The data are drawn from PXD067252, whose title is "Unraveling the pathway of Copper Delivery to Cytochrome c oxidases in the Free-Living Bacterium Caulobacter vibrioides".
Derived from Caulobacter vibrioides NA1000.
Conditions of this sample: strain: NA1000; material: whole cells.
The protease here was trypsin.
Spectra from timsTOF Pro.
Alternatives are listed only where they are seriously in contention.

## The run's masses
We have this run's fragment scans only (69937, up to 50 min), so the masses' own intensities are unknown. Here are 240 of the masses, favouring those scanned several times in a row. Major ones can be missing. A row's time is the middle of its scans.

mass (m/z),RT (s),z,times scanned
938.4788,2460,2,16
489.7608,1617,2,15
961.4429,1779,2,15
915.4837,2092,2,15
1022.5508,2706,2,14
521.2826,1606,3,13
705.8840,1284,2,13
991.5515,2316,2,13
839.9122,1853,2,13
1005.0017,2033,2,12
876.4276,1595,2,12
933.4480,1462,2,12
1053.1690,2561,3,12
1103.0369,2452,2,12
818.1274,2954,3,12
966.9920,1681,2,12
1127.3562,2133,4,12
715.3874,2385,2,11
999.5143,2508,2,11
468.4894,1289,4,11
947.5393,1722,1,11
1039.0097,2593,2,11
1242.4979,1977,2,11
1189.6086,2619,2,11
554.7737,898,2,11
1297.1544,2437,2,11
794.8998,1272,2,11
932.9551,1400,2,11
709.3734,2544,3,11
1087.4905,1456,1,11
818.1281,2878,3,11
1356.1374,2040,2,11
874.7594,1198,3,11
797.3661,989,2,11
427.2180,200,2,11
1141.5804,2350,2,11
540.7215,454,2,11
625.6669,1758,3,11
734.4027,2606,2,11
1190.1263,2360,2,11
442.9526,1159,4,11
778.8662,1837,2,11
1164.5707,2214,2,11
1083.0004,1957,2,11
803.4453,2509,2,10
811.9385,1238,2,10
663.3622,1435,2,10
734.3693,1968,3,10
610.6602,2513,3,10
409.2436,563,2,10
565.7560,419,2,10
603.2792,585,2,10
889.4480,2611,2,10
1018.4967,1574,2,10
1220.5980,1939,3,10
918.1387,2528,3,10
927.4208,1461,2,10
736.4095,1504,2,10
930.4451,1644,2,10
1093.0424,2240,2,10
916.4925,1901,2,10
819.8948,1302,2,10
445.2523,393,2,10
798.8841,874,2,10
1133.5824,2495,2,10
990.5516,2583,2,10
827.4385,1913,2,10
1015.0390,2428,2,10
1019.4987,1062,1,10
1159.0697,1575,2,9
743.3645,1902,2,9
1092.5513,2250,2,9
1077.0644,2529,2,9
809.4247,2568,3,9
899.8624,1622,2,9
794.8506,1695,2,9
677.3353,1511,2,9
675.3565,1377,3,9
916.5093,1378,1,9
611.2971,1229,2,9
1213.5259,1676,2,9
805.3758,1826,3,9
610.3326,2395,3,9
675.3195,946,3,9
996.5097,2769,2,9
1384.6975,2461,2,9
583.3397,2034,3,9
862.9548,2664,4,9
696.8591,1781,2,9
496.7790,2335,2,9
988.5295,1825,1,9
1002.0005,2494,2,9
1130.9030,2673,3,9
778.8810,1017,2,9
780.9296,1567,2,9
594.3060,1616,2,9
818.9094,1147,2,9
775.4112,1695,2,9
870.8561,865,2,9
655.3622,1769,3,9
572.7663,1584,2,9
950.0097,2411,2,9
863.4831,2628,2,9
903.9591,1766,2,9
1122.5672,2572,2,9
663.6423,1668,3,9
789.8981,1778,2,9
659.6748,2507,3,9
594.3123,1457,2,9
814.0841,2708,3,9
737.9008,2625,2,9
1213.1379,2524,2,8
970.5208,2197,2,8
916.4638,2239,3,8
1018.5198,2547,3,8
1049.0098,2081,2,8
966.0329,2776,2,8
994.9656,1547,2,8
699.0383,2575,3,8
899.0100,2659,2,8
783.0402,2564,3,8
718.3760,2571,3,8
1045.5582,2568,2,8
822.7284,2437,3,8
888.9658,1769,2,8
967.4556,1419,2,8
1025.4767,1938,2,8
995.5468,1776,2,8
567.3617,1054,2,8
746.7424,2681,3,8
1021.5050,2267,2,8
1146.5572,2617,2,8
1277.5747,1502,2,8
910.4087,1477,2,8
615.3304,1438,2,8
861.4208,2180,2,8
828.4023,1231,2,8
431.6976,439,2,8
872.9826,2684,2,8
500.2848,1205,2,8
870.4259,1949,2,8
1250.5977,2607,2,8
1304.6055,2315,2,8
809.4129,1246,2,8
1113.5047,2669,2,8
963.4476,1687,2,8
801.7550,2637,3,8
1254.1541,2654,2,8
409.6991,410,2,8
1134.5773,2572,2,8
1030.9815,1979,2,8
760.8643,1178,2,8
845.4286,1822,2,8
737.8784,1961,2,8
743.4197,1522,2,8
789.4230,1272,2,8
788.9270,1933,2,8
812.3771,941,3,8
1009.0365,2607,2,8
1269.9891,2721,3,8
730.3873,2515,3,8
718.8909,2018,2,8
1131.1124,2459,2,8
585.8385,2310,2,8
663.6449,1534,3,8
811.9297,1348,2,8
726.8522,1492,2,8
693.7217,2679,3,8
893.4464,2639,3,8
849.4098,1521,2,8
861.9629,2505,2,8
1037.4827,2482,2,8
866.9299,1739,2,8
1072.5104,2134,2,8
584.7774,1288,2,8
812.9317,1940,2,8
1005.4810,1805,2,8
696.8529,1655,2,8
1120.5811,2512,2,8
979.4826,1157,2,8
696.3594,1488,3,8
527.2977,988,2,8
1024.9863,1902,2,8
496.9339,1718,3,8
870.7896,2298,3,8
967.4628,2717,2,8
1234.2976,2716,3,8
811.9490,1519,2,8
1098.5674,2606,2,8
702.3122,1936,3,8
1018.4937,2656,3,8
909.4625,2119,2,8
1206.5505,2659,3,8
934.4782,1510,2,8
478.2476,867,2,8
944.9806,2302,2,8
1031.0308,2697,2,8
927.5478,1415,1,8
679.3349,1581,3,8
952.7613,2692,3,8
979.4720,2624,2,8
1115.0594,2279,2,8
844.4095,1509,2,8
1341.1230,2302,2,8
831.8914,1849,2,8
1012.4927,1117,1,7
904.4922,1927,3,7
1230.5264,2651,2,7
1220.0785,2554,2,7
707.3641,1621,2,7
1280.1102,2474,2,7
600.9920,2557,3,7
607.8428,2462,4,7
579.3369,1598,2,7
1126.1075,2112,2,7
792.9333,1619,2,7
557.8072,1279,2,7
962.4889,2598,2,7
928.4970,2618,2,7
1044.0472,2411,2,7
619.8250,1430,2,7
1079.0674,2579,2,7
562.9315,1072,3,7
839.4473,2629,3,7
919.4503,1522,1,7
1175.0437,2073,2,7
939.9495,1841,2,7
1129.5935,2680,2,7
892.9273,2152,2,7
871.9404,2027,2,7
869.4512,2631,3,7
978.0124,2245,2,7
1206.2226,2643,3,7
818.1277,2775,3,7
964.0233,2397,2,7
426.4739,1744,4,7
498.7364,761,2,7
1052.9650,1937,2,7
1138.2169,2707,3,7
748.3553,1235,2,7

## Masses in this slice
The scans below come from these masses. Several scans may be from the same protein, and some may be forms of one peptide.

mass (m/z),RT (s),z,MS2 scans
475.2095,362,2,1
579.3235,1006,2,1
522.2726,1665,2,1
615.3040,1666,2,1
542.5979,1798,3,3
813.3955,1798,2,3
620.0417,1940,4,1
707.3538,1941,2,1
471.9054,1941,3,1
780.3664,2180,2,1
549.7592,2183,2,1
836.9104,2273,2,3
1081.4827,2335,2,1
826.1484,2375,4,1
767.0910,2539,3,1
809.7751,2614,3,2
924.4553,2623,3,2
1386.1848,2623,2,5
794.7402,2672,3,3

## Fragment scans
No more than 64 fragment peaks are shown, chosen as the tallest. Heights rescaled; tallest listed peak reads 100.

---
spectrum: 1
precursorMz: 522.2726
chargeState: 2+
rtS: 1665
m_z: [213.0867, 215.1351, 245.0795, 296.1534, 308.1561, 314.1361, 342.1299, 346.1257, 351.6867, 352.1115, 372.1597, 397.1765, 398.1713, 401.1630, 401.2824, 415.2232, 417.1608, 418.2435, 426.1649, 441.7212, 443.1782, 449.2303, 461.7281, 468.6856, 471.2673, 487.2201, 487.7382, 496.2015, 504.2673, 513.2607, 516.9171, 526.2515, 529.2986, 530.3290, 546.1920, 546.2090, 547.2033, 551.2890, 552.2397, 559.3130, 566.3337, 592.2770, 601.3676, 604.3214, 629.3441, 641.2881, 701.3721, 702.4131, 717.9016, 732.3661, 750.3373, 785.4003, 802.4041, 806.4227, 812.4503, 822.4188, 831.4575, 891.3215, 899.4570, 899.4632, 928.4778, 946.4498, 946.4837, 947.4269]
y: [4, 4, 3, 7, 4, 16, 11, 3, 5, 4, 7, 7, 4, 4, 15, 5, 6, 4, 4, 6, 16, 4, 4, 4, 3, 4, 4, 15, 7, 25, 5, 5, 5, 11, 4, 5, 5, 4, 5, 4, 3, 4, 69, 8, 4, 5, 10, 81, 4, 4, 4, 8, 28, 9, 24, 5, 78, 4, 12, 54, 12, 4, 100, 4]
Sequence: PDETAEIIR, probability 99%
Annotated peaks:
946.48  y8
702.41  y6
831.46  y7
601.37  y5
443.18  b4
314.14  a3
401.28  y3
496.20  b5-18
928.48  y8-18
342.13  b3
530.33  y4
417.16  internal DETA
213.09  b2
346.13  internal DET

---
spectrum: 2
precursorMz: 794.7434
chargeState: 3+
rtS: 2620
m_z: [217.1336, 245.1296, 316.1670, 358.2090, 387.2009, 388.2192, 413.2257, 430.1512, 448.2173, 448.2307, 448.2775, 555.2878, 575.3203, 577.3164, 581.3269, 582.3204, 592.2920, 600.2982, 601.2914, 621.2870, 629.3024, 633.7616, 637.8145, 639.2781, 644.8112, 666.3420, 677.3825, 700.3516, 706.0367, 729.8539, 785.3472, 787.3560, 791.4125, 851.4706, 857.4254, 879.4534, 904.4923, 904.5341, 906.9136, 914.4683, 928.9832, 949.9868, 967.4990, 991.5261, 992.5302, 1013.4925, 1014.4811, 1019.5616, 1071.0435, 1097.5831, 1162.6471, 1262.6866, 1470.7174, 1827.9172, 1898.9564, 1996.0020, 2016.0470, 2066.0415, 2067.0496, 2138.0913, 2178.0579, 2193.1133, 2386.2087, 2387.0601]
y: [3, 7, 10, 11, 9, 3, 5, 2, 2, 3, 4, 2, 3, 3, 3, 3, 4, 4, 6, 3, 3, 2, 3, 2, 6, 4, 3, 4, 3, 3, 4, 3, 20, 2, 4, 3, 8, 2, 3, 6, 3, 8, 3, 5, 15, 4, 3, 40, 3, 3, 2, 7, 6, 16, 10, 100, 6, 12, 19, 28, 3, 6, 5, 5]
Sequence: IMAAPAPFLPIDHVYAGEQWR, probability 90%
Annotated peaks:
1996.00  y17
2138.09  y19
2067.05  y18
1827.92  y15
316.17  b3
1898.96  y16
387.20  b4
949.99  y16^2
245.13  b2
914.47  y15^2
1470.72  y12
991.53  b10-18
600.30  y4-18
857.43  y14-17^2
217.13  a2
555.29  b6
Likely co-fragmented peptide: ANPQLDFAGTTTGLSIDVETLSK/3 at m/z 793.41, with y4 448.28, y5 577.32, y7 791.41, y12 1262.69

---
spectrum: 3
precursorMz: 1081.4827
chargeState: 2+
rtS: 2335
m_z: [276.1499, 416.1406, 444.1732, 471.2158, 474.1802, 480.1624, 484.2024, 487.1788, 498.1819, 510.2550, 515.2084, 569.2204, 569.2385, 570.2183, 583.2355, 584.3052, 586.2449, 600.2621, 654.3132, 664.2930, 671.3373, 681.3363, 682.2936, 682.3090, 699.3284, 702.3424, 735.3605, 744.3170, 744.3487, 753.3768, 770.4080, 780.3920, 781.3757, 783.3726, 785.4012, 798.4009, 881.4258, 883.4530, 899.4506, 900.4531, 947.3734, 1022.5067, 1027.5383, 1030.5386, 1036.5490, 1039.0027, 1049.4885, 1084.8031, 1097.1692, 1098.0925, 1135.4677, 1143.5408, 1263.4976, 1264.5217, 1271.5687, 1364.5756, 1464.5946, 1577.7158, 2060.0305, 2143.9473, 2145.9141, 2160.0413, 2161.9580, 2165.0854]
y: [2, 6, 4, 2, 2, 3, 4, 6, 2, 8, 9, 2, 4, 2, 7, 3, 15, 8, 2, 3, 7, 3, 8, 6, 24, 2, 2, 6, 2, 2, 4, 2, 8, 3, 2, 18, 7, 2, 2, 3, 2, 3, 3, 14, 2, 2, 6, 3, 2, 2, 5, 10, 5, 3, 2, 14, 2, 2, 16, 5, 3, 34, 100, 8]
Sequence: VDDNAALVTGAEDFSM(ox)YAEK, probability 99%
Annotated peaks:
2161.96  precursor
699.33  b7
798.40  b8
586.24  b6
1364.58  y12
515.21  b5
510.26  y4
781.38  b8-17
881.43  b9-18
671.34  a7
682.31  b7-17
744.32  y6
416.14  internal DDNA
1049.49  precursor-64^2
1135.47  y9
1263.50  y11
770.41  a8
444.17  b4
780.39  b8-18
1271.57  b13
899.45  b9
498.18  b5-17
569.22  b6-17
276.15  y2

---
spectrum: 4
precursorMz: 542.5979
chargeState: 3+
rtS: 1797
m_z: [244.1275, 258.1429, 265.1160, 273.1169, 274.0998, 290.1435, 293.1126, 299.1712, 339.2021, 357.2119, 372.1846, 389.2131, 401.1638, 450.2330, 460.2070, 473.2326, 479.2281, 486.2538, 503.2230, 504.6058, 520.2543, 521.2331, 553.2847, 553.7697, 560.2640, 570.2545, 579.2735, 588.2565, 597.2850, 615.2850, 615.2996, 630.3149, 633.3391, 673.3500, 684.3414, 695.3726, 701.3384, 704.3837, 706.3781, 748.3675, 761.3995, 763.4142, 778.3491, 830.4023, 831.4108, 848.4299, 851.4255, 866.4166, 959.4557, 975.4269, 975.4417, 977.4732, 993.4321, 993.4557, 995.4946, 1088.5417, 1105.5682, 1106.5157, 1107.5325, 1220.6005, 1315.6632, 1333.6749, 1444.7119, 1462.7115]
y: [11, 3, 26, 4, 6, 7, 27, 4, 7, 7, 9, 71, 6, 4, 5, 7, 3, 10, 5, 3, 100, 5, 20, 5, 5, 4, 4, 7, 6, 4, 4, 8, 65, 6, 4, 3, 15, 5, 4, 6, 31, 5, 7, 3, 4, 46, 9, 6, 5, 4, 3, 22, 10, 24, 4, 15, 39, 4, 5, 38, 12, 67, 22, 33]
Sequence: YEIDKESGALMVDR, probability 99%
Annotated peaks:
520.25  y4
389.21  y3
1333.67  y12
633.34  y5
848.43  y8
1105.57  y10
1220.60  y11
1462.71  y13
761.40  y7
293.11  b2
265.12  a2
993.46  b9
977.47  y9
1444.71  y13-18
553.28  y10^2
1088.54  b10-18
1315.66  y12-18
244.13  internal DK
486.25  internal EIDK
372.18  y3-17
290.14  y2
357.21  internal IDK
778.35  b6
460.21  internal DKES
959.46  y9-18
503.22  b4-18
521.23  b4
553.77  b10^2
704.38  y6
273.12  y2-17
831.41  y8-17
1106.52  b10
975.44  b9-18
258.14  internal KE
830.40  y8-18

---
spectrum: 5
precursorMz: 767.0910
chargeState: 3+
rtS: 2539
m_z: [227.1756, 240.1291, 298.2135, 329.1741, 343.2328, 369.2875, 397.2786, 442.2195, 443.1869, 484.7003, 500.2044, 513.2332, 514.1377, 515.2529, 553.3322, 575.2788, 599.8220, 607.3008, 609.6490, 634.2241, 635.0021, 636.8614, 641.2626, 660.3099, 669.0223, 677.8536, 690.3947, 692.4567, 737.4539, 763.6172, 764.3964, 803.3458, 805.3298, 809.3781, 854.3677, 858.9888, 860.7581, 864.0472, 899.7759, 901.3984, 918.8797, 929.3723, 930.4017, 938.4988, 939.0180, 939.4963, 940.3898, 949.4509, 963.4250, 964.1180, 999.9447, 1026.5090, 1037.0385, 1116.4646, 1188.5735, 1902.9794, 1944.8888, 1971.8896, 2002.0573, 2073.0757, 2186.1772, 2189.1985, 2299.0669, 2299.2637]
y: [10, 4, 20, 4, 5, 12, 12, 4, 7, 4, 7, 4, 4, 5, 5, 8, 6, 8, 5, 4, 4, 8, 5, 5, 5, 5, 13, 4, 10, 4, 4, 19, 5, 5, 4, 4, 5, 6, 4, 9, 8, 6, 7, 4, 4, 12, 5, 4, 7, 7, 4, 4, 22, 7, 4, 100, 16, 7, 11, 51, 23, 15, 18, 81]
Sequence: ILAVPVDKLHPFYTGVTSWR, probability 90%
Annotated peaks:
1902.98  y16
2299.26  precursor
2073.08  y18
2186.18  y19
1037.04  y18^2
298.21  b3
690.39  internal PVDKLH
397.28  b4
369.29  a4
2002.06  y17
227.18  b2
607.30  y10^2
553.33  internal PVDKL

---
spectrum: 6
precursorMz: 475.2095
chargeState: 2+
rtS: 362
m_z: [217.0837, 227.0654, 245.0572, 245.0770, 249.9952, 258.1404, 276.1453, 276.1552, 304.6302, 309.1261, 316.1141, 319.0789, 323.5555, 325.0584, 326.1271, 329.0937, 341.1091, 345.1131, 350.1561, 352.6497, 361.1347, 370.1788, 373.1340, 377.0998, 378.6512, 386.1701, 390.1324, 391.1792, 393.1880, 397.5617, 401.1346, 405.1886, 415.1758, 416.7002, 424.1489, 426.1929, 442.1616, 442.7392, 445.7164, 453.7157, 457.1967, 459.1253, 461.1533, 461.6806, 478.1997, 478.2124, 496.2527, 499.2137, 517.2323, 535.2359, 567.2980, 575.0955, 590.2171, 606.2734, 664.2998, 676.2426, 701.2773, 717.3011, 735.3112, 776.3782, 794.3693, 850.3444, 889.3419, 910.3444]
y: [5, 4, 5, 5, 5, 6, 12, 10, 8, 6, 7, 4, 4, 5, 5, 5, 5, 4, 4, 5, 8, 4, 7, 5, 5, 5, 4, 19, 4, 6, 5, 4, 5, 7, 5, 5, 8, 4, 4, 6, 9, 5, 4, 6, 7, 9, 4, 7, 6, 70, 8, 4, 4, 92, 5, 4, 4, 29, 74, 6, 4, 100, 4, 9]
Sequence: VDEAGSDEK, probability 99%
Annotated peaks:
850.34  y8
606.27  y6
735.31  y7
535.24  y5
717.30  y7-18
391.18  y3
276.16  y2
478.21  y4
316.11  internal DEA
373.13  internal DEAG
517.23  y5-18
258.14  y2-18
415.18  b4
245.08  internal DE
227.07  internal DE-18

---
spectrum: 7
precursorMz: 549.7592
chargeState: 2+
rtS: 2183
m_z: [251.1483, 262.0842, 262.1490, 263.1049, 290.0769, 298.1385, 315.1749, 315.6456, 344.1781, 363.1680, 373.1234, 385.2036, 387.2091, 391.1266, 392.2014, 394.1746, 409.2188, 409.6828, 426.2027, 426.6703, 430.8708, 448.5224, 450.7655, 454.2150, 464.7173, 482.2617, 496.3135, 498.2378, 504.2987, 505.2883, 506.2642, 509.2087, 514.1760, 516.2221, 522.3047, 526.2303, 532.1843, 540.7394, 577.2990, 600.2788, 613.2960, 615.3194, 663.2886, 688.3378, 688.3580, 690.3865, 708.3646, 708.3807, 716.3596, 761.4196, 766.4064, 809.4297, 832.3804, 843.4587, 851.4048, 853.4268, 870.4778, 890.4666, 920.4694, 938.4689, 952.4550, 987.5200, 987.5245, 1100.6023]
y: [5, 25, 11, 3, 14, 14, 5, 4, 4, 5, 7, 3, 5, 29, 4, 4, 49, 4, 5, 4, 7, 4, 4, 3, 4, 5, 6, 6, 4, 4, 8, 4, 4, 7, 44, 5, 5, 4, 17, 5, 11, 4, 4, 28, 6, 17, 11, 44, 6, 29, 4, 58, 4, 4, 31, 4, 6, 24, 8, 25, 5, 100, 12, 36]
Sequence: C(cam)ETWIFSR, probability 90%
Annotated peaks:
809.43  y6
409.22  y3
522.30  y4
708.38  y5
391.13  b3
938.47  y7
262.08  a2
290.08  b2
262.15  y2
920.47  y7-18
504.30  y4-18

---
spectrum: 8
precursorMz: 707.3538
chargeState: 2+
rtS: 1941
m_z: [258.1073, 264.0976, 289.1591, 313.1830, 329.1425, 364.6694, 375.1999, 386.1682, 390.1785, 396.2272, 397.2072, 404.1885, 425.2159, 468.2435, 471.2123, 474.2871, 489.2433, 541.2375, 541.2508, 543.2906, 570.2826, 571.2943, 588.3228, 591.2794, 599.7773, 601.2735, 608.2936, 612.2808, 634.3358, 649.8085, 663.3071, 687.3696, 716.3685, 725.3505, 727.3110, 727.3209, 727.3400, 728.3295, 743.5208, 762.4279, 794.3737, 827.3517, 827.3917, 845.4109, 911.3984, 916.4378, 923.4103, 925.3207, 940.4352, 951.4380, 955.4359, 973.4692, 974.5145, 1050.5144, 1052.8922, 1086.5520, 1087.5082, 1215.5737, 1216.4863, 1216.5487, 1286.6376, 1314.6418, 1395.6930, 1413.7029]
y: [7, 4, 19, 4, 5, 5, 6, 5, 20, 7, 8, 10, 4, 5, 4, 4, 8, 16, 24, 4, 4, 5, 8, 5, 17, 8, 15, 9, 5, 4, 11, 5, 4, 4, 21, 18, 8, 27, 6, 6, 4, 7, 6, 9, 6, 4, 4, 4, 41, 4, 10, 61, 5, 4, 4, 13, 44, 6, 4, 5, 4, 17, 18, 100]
Sequence: VVQFNVWHDNR, probability 99%
Annotated peaks:
1413.70  precursor
1087.51  y8
940.44  y7
541.25  y4
390.18  internal QFN
289.16  y2
727.32  y5
599.78  y9-17^2
1314.64  y10
608.29  y9^2
404.19  y3
489.24  internal VQFN
588.32  b5
1215.57  y9
571.29  b5-17
687.37  b6
923.41  y7-17
Likely co-fragmented peptide: GAEALGAETFAYSK/2 at m/z 707.84, with b3 258.11, y3 397.21, y4 468.24, y7 845.41, y8 916.44, y9 973.47, y10 1086.55

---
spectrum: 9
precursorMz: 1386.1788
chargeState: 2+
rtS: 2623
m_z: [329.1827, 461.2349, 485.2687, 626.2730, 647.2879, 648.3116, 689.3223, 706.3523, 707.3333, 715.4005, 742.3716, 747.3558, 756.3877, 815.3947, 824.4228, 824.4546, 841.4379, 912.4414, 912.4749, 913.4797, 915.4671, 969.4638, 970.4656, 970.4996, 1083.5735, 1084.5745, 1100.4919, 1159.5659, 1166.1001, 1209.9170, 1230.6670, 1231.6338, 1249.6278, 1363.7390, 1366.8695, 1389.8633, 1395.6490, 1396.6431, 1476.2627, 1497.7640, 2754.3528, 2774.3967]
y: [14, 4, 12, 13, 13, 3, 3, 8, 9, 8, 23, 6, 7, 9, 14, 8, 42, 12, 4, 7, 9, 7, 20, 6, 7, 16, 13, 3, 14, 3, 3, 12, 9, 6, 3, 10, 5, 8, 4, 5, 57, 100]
Sequence: QDIQGTVVFIFQPAEEGPPAGEEGGAK, probability 90%
Annotated peaks:
841.44  b8
742.37  b7
1084.57  b10-17
329.18  a3
824.42  b8-17
626.27  b6-17
912.44  y10
1231.63  b11-17
815.39  y9
1396.64  y15 M+1
1083.57  b10-18
969.46  y11
970.50  b9-18
1395.65  y15
461.23  y5
1230.67  b11-18
689.32  y15-18^2

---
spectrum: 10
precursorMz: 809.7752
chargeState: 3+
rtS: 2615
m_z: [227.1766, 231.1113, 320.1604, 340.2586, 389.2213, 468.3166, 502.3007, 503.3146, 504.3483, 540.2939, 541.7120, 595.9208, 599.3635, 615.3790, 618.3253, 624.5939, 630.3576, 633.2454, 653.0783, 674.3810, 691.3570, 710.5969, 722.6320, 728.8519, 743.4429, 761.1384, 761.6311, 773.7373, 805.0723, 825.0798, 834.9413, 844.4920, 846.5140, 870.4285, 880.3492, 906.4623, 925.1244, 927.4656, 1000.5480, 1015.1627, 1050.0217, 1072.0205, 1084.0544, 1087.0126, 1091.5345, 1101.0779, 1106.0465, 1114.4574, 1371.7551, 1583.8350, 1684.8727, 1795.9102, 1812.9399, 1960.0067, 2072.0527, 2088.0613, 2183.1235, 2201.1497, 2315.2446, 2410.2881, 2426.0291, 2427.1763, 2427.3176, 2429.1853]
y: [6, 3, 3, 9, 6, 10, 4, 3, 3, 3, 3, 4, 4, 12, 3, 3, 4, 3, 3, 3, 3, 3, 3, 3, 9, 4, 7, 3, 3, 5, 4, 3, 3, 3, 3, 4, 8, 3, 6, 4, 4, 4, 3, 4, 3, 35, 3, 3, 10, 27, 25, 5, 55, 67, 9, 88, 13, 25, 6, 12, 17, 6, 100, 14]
Sequence: LLIQFQTPDERPTLTLLEGDK, probability 90%
Annotated peaks:
2427.32  precursor
2088.06  y18
1960.01  y17
1812.94  y16
1101.08  y19^2
1583.84  y14
1684.87  y15
2201.15  y19
2183.12  y19-18
615.38  b5
468.32  b4
1371.76  y12
743.44  b6
340.26  b3
389.22  internal IQF
227.18  b2
1795.91  y16-17
502.30  internal LIQF
844.49  b7
674.38  y6

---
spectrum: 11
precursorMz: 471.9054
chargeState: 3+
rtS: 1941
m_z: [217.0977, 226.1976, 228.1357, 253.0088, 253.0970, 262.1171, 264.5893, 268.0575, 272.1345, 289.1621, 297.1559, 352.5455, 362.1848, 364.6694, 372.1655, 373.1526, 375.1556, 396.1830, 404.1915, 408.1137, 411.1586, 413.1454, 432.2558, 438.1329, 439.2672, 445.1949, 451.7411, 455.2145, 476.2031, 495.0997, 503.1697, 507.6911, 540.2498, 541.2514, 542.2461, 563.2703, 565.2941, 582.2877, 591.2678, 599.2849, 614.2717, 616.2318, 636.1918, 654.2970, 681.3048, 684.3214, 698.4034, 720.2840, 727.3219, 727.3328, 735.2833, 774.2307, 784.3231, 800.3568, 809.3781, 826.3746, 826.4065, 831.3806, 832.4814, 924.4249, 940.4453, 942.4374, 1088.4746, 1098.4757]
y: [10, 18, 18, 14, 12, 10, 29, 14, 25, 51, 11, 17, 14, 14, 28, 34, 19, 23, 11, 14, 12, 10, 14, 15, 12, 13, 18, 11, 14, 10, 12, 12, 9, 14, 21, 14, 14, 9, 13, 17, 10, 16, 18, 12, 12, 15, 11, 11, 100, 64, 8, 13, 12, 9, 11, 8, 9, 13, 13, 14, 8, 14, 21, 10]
The same neutral mass as scan 8, at another charge and at about the same time. Recurring here: that scan's y2, y3, y4, y5 and y7.
Sequence: VVQFNVWHDNR, probability 99%
Annotated peaks:
727.32  y5
289.16  y2
272.13  y2-17
599.28  y9-18^2
541.25  y4
563.27  b9^2
404.19  y3
809.38  y6-17
262.12  y4-18^2
826.41  y6
940.45  y7

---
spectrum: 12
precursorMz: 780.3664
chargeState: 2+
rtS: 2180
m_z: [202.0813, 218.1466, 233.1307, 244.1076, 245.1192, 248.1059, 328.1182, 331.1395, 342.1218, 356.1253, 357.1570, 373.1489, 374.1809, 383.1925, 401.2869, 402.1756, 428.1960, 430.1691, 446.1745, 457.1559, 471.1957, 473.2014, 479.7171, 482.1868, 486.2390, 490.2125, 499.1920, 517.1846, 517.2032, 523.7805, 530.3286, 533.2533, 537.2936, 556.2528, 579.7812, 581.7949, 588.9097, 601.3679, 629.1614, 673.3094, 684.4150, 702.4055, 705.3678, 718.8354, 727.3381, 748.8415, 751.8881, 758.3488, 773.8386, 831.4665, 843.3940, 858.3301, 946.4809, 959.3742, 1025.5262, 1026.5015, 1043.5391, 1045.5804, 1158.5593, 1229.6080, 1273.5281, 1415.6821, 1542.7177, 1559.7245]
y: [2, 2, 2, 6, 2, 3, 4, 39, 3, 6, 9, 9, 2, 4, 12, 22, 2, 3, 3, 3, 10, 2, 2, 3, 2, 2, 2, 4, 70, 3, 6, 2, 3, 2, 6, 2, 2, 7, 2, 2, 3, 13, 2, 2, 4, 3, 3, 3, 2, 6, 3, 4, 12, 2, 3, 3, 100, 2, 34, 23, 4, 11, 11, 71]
Against scan 1, the neutral mass is about 516.19 Da heavier. Recurring here: that scan's y3, y4, y5, y6, y7 and y8. Shifted by that mass: scan 1's b3 to 858.33 (b8 here), b4 to 959.37 (b9 here).
Sequence: SGWADPDETAEIIR, probability 99%
Annotated peaks:
1043.54  y9
1559.72  precursor
517.20  b5
331.14  b3
1158.56  y10
1229.61  y11
402.18  b4
702.41  y6
401.29  y3
946.48  y8
1415.68  y12
373.15  internal WAD
601.37  y5
530.33  y4
244.11  internal GW
831.47  y7
579.78  y10^2
858.33  b8
430.17  internal GWAD
1026.50  y9-17
457.16  internal DPDE
1025.53  y9-18
684.42  y6-18
374.18  a4
499.19  b5-18
959.37  b9

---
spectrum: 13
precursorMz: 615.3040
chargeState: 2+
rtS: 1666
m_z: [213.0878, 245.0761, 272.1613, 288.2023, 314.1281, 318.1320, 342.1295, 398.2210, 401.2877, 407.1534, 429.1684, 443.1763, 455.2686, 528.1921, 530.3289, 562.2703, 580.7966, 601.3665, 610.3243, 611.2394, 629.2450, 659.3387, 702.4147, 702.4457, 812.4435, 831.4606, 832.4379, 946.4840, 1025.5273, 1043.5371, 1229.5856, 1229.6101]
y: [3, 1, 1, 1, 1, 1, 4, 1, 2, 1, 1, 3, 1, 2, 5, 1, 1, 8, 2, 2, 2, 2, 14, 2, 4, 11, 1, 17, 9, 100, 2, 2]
Relative to scan 1, the neutral mass is about 186.06 Da heavier. The peaks in common include that scan's y3, y4, y5, y6, y7 and y8. Shifted by that mass: that scan's b3 to 528.19 (b5 here), b4 to 629.25 (b6 here).
Sequence: ADPDETAEIIR, probability 99%
Annotated peaks:
1043.54  y9
946.48  y8
702.41  y6
831.46  y7
1025.53  y9-18
601.37  y5
530.33  y4
342.13  internal PDE
443.18  internal PDET
213.09  internal DP
401.29  y3
528.19  b5
629.25  b6
288.20  y2
245.08  internal DE

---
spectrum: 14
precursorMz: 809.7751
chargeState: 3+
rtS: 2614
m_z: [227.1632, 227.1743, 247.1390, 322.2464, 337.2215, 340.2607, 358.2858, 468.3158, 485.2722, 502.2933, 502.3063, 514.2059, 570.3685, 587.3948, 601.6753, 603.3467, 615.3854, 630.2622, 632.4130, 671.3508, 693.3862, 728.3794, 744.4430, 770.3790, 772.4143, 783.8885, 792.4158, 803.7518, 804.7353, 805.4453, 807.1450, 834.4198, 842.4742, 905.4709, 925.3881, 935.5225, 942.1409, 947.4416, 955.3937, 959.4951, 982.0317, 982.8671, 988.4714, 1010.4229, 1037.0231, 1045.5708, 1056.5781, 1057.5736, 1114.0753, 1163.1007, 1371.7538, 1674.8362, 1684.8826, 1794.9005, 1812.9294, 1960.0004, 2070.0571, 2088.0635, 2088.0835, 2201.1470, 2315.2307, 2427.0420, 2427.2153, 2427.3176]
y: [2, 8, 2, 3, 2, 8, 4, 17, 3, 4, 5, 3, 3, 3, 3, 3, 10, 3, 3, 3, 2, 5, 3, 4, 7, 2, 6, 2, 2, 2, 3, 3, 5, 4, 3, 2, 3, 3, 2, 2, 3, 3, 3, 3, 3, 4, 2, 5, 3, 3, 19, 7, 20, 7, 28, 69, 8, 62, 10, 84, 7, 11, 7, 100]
Same precursor as scan 10 and at about the same time. Recurring here: scan 10's b4, b5, y12, y15, y16, y17, y18 and y19.
Sequence: LLIQFQTPDERPTLTLLEGDK, probability 90%
Annotated peaks:
2427.32  precursor
2201.15  y19
1960.00  y17
2088.06  y18
1812.93  y16
1684.88  y15
1371.75  y12
468.32  b4
615.39  b5
340.26  b3
2070.06  y18-18
227.17  b2
1794.90  y16-18
792.42  y14^2
834.42  y15-17^2
982.03  b17-17^2
671.35  b11^2
587.39  a5
322.25  b3-18
783.89  y14-17^2
1056.58  b9

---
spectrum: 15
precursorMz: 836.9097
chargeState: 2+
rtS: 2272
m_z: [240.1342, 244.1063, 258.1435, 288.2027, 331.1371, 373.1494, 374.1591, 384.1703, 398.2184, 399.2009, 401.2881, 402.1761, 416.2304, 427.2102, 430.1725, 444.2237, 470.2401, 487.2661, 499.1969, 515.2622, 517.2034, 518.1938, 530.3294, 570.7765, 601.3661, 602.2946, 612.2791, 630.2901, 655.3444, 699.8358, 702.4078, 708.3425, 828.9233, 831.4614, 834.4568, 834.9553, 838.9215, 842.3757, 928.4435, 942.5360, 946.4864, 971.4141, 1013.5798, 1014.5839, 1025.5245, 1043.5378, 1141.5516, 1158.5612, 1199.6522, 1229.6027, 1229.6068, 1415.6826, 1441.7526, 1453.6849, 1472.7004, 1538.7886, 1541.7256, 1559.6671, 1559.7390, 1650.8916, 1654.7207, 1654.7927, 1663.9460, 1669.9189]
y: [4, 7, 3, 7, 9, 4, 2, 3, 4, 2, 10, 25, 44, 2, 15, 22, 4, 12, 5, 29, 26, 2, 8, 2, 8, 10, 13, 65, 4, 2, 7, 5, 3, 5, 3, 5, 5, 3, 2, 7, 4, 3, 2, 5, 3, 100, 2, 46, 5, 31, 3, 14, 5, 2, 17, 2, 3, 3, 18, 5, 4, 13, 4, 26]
Against scan 12, the neutral mass is about 113.09 Da heavier. Recurring here: scan 12's y5, y6, y7, y8, y9, y10, y11 and y12. Moved by the same mass: scan 12's b3 to 444.22 (b4 here), b4 to 515.26 (b5 here), b5 to 630.29 (b6 here), b8 to 971.41 (b9 here).
Sequence: ISGWADPDETAEIIR, probability 99%
Annotated peaks:
1043.54  y9
630.29  b6
1158.56  y10
416.23  y7^2
1229.60  y11
515.26  b5
402.18  internal SGWA
444.22  b4
1559.74  y14
1472.70  y13
430.17  internal GWAD
1415.68  y12
612.28  b6-18
487.27  a5
401.29  y3
602.29  a6
601.37  y5
530.33  y4
244.11  internal GW
702.41  y6
288.20  y2
831.46  y7
708.34  y12^2
946.49  y8
240.13  b3-18
373.15  internal WAD
1541.73  y14-18
258.14  b3
842.38  b8
1025.52  y9-18
971.41  b9
570.78  y10-18^2
1141.55  y10-17
699.84  y12-17^2

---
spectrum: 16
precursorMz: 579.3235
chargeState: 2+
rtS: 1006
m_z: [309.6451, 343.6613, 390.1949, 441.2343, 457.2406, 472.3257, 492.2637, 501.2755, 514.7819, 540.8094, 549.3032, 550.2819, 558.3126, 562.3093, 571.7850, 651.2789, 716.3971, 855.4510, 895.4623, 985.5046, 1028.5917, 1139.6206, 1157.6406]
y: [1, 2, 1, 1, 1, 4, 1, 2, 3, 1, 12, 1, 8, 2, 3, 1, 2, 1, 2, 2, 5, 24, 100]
Sequence: ERREDLIAR, probability 90%
Annotated peaks:
1157.64  precursor
1028.59  y8
472.33  y4
343.66  b5^2
716.40  y6
895.46  b7-17
492.26  b8^2

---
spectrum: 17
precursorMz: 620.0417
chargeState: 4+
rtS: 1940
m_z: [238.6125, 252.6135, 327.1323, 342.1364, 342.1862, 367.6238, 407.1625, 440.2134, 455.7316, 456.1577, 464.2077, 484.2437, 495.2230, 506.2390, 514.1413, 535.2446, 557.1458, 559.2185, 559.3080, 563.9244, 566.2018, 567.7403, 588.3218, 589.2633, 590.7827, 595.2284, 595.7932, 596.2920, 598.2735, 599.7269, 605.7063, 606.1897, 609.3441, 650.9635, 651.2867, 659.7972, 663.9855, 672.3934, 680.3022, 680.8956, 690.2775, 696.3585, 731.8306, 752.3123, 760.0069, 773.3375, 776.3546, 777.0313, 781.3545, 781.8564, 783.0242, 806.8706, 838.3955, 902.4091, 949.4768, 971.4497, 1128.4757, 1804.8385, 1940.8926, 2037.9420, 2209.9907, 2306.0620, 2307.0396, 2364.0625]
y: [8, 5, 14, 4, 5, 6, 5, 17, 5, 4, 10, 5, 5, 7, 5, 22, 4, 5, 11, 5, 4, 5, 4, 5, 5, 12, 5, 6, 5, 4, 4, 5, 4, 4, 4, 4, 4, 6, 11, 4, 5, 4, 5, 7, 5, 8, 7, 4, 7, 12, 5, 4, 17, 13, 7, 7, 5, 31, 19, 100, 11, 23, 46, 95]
Sequence: IGPGDPHELNYRPEGFYASSDR, probability 90%
Annotated peaks:
2037.94  y17
2364.06  y21
2307.04  y20
535.24  y5
1940.89  y16
440.21  b5
327.13  internal GPGD
781.86  y13^2 M+1
680.30  y6-18
2209.99  y19
464.21  y4
781.35  y13^2

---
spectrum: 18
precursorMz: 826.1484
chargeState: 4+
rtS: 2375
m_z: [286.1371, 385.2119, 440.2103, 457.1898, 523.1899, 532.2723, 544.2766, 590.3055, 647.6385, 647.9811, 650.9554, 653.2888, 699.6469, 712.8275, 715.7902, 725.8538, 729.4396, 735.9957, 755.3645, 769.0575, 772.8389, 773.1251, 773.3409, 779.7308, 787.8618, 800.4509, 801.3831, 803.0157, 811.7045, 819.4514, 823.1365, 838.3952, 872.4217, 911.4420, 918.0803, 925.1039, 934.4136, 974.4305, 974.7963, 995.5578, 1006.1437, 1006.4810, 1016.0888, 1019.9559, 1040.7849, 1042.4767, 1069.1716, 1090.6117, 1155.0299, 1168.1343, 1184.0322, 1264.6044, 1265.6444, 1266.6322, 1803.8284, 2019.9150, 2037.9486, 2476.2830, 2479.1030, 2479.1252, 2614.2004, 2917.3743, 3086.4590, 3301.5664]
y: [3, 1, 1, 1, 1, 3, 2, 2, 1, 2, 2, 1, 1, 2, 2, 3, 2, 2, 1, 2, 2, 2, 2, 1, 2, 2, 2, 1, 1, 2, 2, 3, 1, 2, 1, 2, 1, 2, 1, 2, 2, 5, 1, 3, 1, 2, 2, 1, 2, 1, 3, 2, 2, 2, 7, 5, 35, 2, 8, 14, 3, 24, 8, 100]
Sequence: VDAVFGVHIGPGDPHELNYRPEGFYASSDR, probability 60%; or other, probability 40%
Annotated peaks:
3301.57  precursor
2037.95  y17
2917.37  y26
1803.83  y15
2019.92  y17-18
1006.48  y27^3 M+1
2614.20  y23
286.14  b3
532.27  b5
801.38  y29^4
1006.14  y27^3
773.34  y13-17^2 M+1
772.84  y13-17^2
647.64  y16^3
385.21  b4

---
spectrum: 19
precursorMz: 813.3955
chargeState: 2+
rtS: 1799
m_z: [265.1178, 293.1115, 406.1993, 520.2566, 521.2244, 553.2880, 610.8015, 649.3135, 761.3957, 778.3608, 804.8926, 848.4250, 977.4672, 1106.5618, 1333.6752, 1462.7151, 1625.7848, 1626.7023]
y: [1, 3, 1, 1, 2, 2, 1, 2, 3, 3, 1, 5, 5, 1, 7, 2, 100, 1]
Same neutral mass as scan 4, at another charge and at about the same time. Shared peaks include that scan's b6, y4, y7, y8, y9, y10^2, y12 and y13.
Sequence: YEIDKESGALMVDR, probability 99%
Annotated peaks:
1625.78  precursor
1333.68  y12
848.43  y8
977.47  y9
293.11  b2
761.40  y7
778.36  b6
553.29  y10^2
649.31  b5
521.22  b4
1462.72  y13
610.80  y11^2
265.12  a2
804.89  precursor-17^2
520.26  y4
406.20  b3

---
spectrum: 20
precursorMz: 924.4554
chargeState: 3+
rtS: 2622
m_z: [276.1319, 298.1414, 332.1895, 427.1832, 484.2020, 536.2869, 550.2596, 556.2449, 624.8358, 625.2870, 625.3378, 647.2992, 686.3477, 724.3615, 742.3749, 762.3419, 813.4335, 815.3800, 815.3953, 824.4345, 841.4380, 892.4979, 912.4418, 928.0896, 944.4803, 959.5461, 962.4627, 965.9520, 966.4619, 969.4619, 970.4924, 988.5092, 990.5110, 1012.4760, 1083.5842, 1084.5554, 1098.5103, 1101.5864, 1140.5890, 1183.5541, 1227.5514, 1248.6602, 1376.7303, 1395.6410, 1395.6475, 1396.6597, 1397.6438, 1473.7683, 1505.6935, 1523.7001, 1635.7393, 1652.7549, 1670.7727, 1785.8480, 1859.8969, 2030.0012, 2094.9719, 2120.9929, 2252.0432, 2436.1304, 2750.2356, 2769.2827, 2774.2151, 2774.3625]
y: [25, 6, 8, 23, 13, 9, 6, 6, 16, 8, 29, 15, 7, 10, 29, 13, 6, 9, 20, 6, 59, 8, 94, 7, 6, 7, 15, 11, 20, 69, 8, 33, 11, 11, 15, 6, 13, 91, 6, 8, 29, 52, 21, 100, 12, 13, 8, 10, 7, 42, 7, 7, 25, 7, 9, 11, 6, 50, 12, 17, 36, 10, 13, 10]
The same neutral mass as scan 9, in a different charge state and at about the same time. The peaks in common include that scan's b7, b8, y9, y10, y11 and y15.
Sequence: QDIQGTVVFIFQPAEEGPPAGEEGGAK, probability 99%
Annotated peaks:
1395.64  y15
912.44  y10
1101.59  b10
969.46  y11
841.44  b8
1248.66  b11
1523.70  y16
988.51  b9
1227.55  y13
742.37  b7
1670.77  y17
276.13  internal FQ
427.18  internal PAEE
1376.73  b12
815.40  y9
966.46  y19^2 M+1
647.30  y7
1083.58  b10-18
762.34  y16^2
1098.51  y12
484.20  internal PAEEG
965.95  y19^2
2030.00  y20
1473.77  b13
724.36  b7-18
1859.90  b17
536.29  internal FIFQ
332.19  y4
625.29  b6-18
970.49  b9-18
1505.69  y16-18
1652.75  y17-18
1785.85  b16-17
1084.56  b10-17
298.14  internal PAE

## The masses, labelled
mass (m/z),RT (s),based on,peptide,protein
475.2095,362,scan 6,VDEAGSDEK,ppa
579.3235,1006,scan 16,ERREDLIAR,N-acyl-L-amino acid amidohydrolase (A0A0H3C9C6)
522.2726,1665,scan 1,PDETAEIIR,ppa
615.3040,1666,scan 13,ADPDETAEIIR,ppa
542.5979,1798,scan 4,YEIDKESGALMVDR,ppa
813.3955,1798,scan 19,YEIDKESGALMVDR,ppa
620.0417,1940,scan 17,IGPGDPHELNYRPEGFYASSDR,N-acyl-L-amino acid amidohydrolase (A0A0H3C9C6)
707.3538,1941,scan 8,VVQFNVWHDNR,Endonuclease/exonuclease/phosphatase family protein (A0A0H3C8H1)
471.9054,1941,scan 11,VVQFNVWHDNR,Endonuclease/exonuclease/phosphatase family protein (A0A0H3C8H1)
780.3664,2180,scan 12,SGWADPDETAEIIR,ppa
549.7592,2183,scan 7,C(cam)ETWIFSR,Endonuclease/exonuclease/phosphatase family protein (A0A0H3C8H1)
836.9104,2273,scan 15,ISGWADPDETAEIIR,ppa
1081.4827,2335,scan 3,VDDNAALVTGAEDFSM(ox)YAEK,N-acyl-L-amino acid amidohydrolase (A0A0H3C9C6)
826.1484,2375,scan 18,VDAVFGVHIGPGDPHELNYRPEGFYASSDR (uncertain),"N-acyl-L-amino acid amidohydrolase (A0A0H3C9C6), if the peptide is right"
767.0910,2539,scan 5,ILAVPVDKLHPFYTGVTSWR,ppa
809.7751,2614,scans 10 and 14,LLIQFQTPDERPTLTLLEGDK,DUF2199 domain-containing protein (A0A0H3CBZ4)
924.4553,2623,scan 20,QDIQGTVVFIFQPAEEGPPAGEEGGAK,N-acyl-L-amino acid amidohydrolase (A0A0H3C9C6)
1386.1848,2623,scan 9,QDIQGTVVFIFQPAEEGPPAGEEGGAK,N-acyl-L-amino acid amidohydrolase (A0A0H3C9C6)
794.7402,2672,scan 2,IMAAPAPFLPIDHVYAGEQWR,Endonuclease/exonuclease/phosphatase family protein (A0A0H3C8H1)

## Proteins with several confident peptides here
- Scans 1, 4, 5, 6, 12, 13, 15 and 19: 7 peptides of Inorganic pyrophosphatase (ppa, Q9AC20). These scans cover residues 31-44, 97-125 and 153-167 of its 177 residues.
- Scans 2, 7, 8 and 11: 3 peptides of Endonuclease/exonuclease/phosphatase family protein (CCNA_01656, A0A0H3C8H1). These scans cover residues 109-119, 167-174 and 281-301 of its 325 residues.
- Scans 3, 9, 16, 17 and 20: 4 peptides of N-acyl-L-amino acid amidohydrolase (CCNA_02540, A0A0H3C9C6). These scans cover residues 156-182, 203-224, 303-311 and 360-379 of its 432 residues. Scan 18 may belong here too.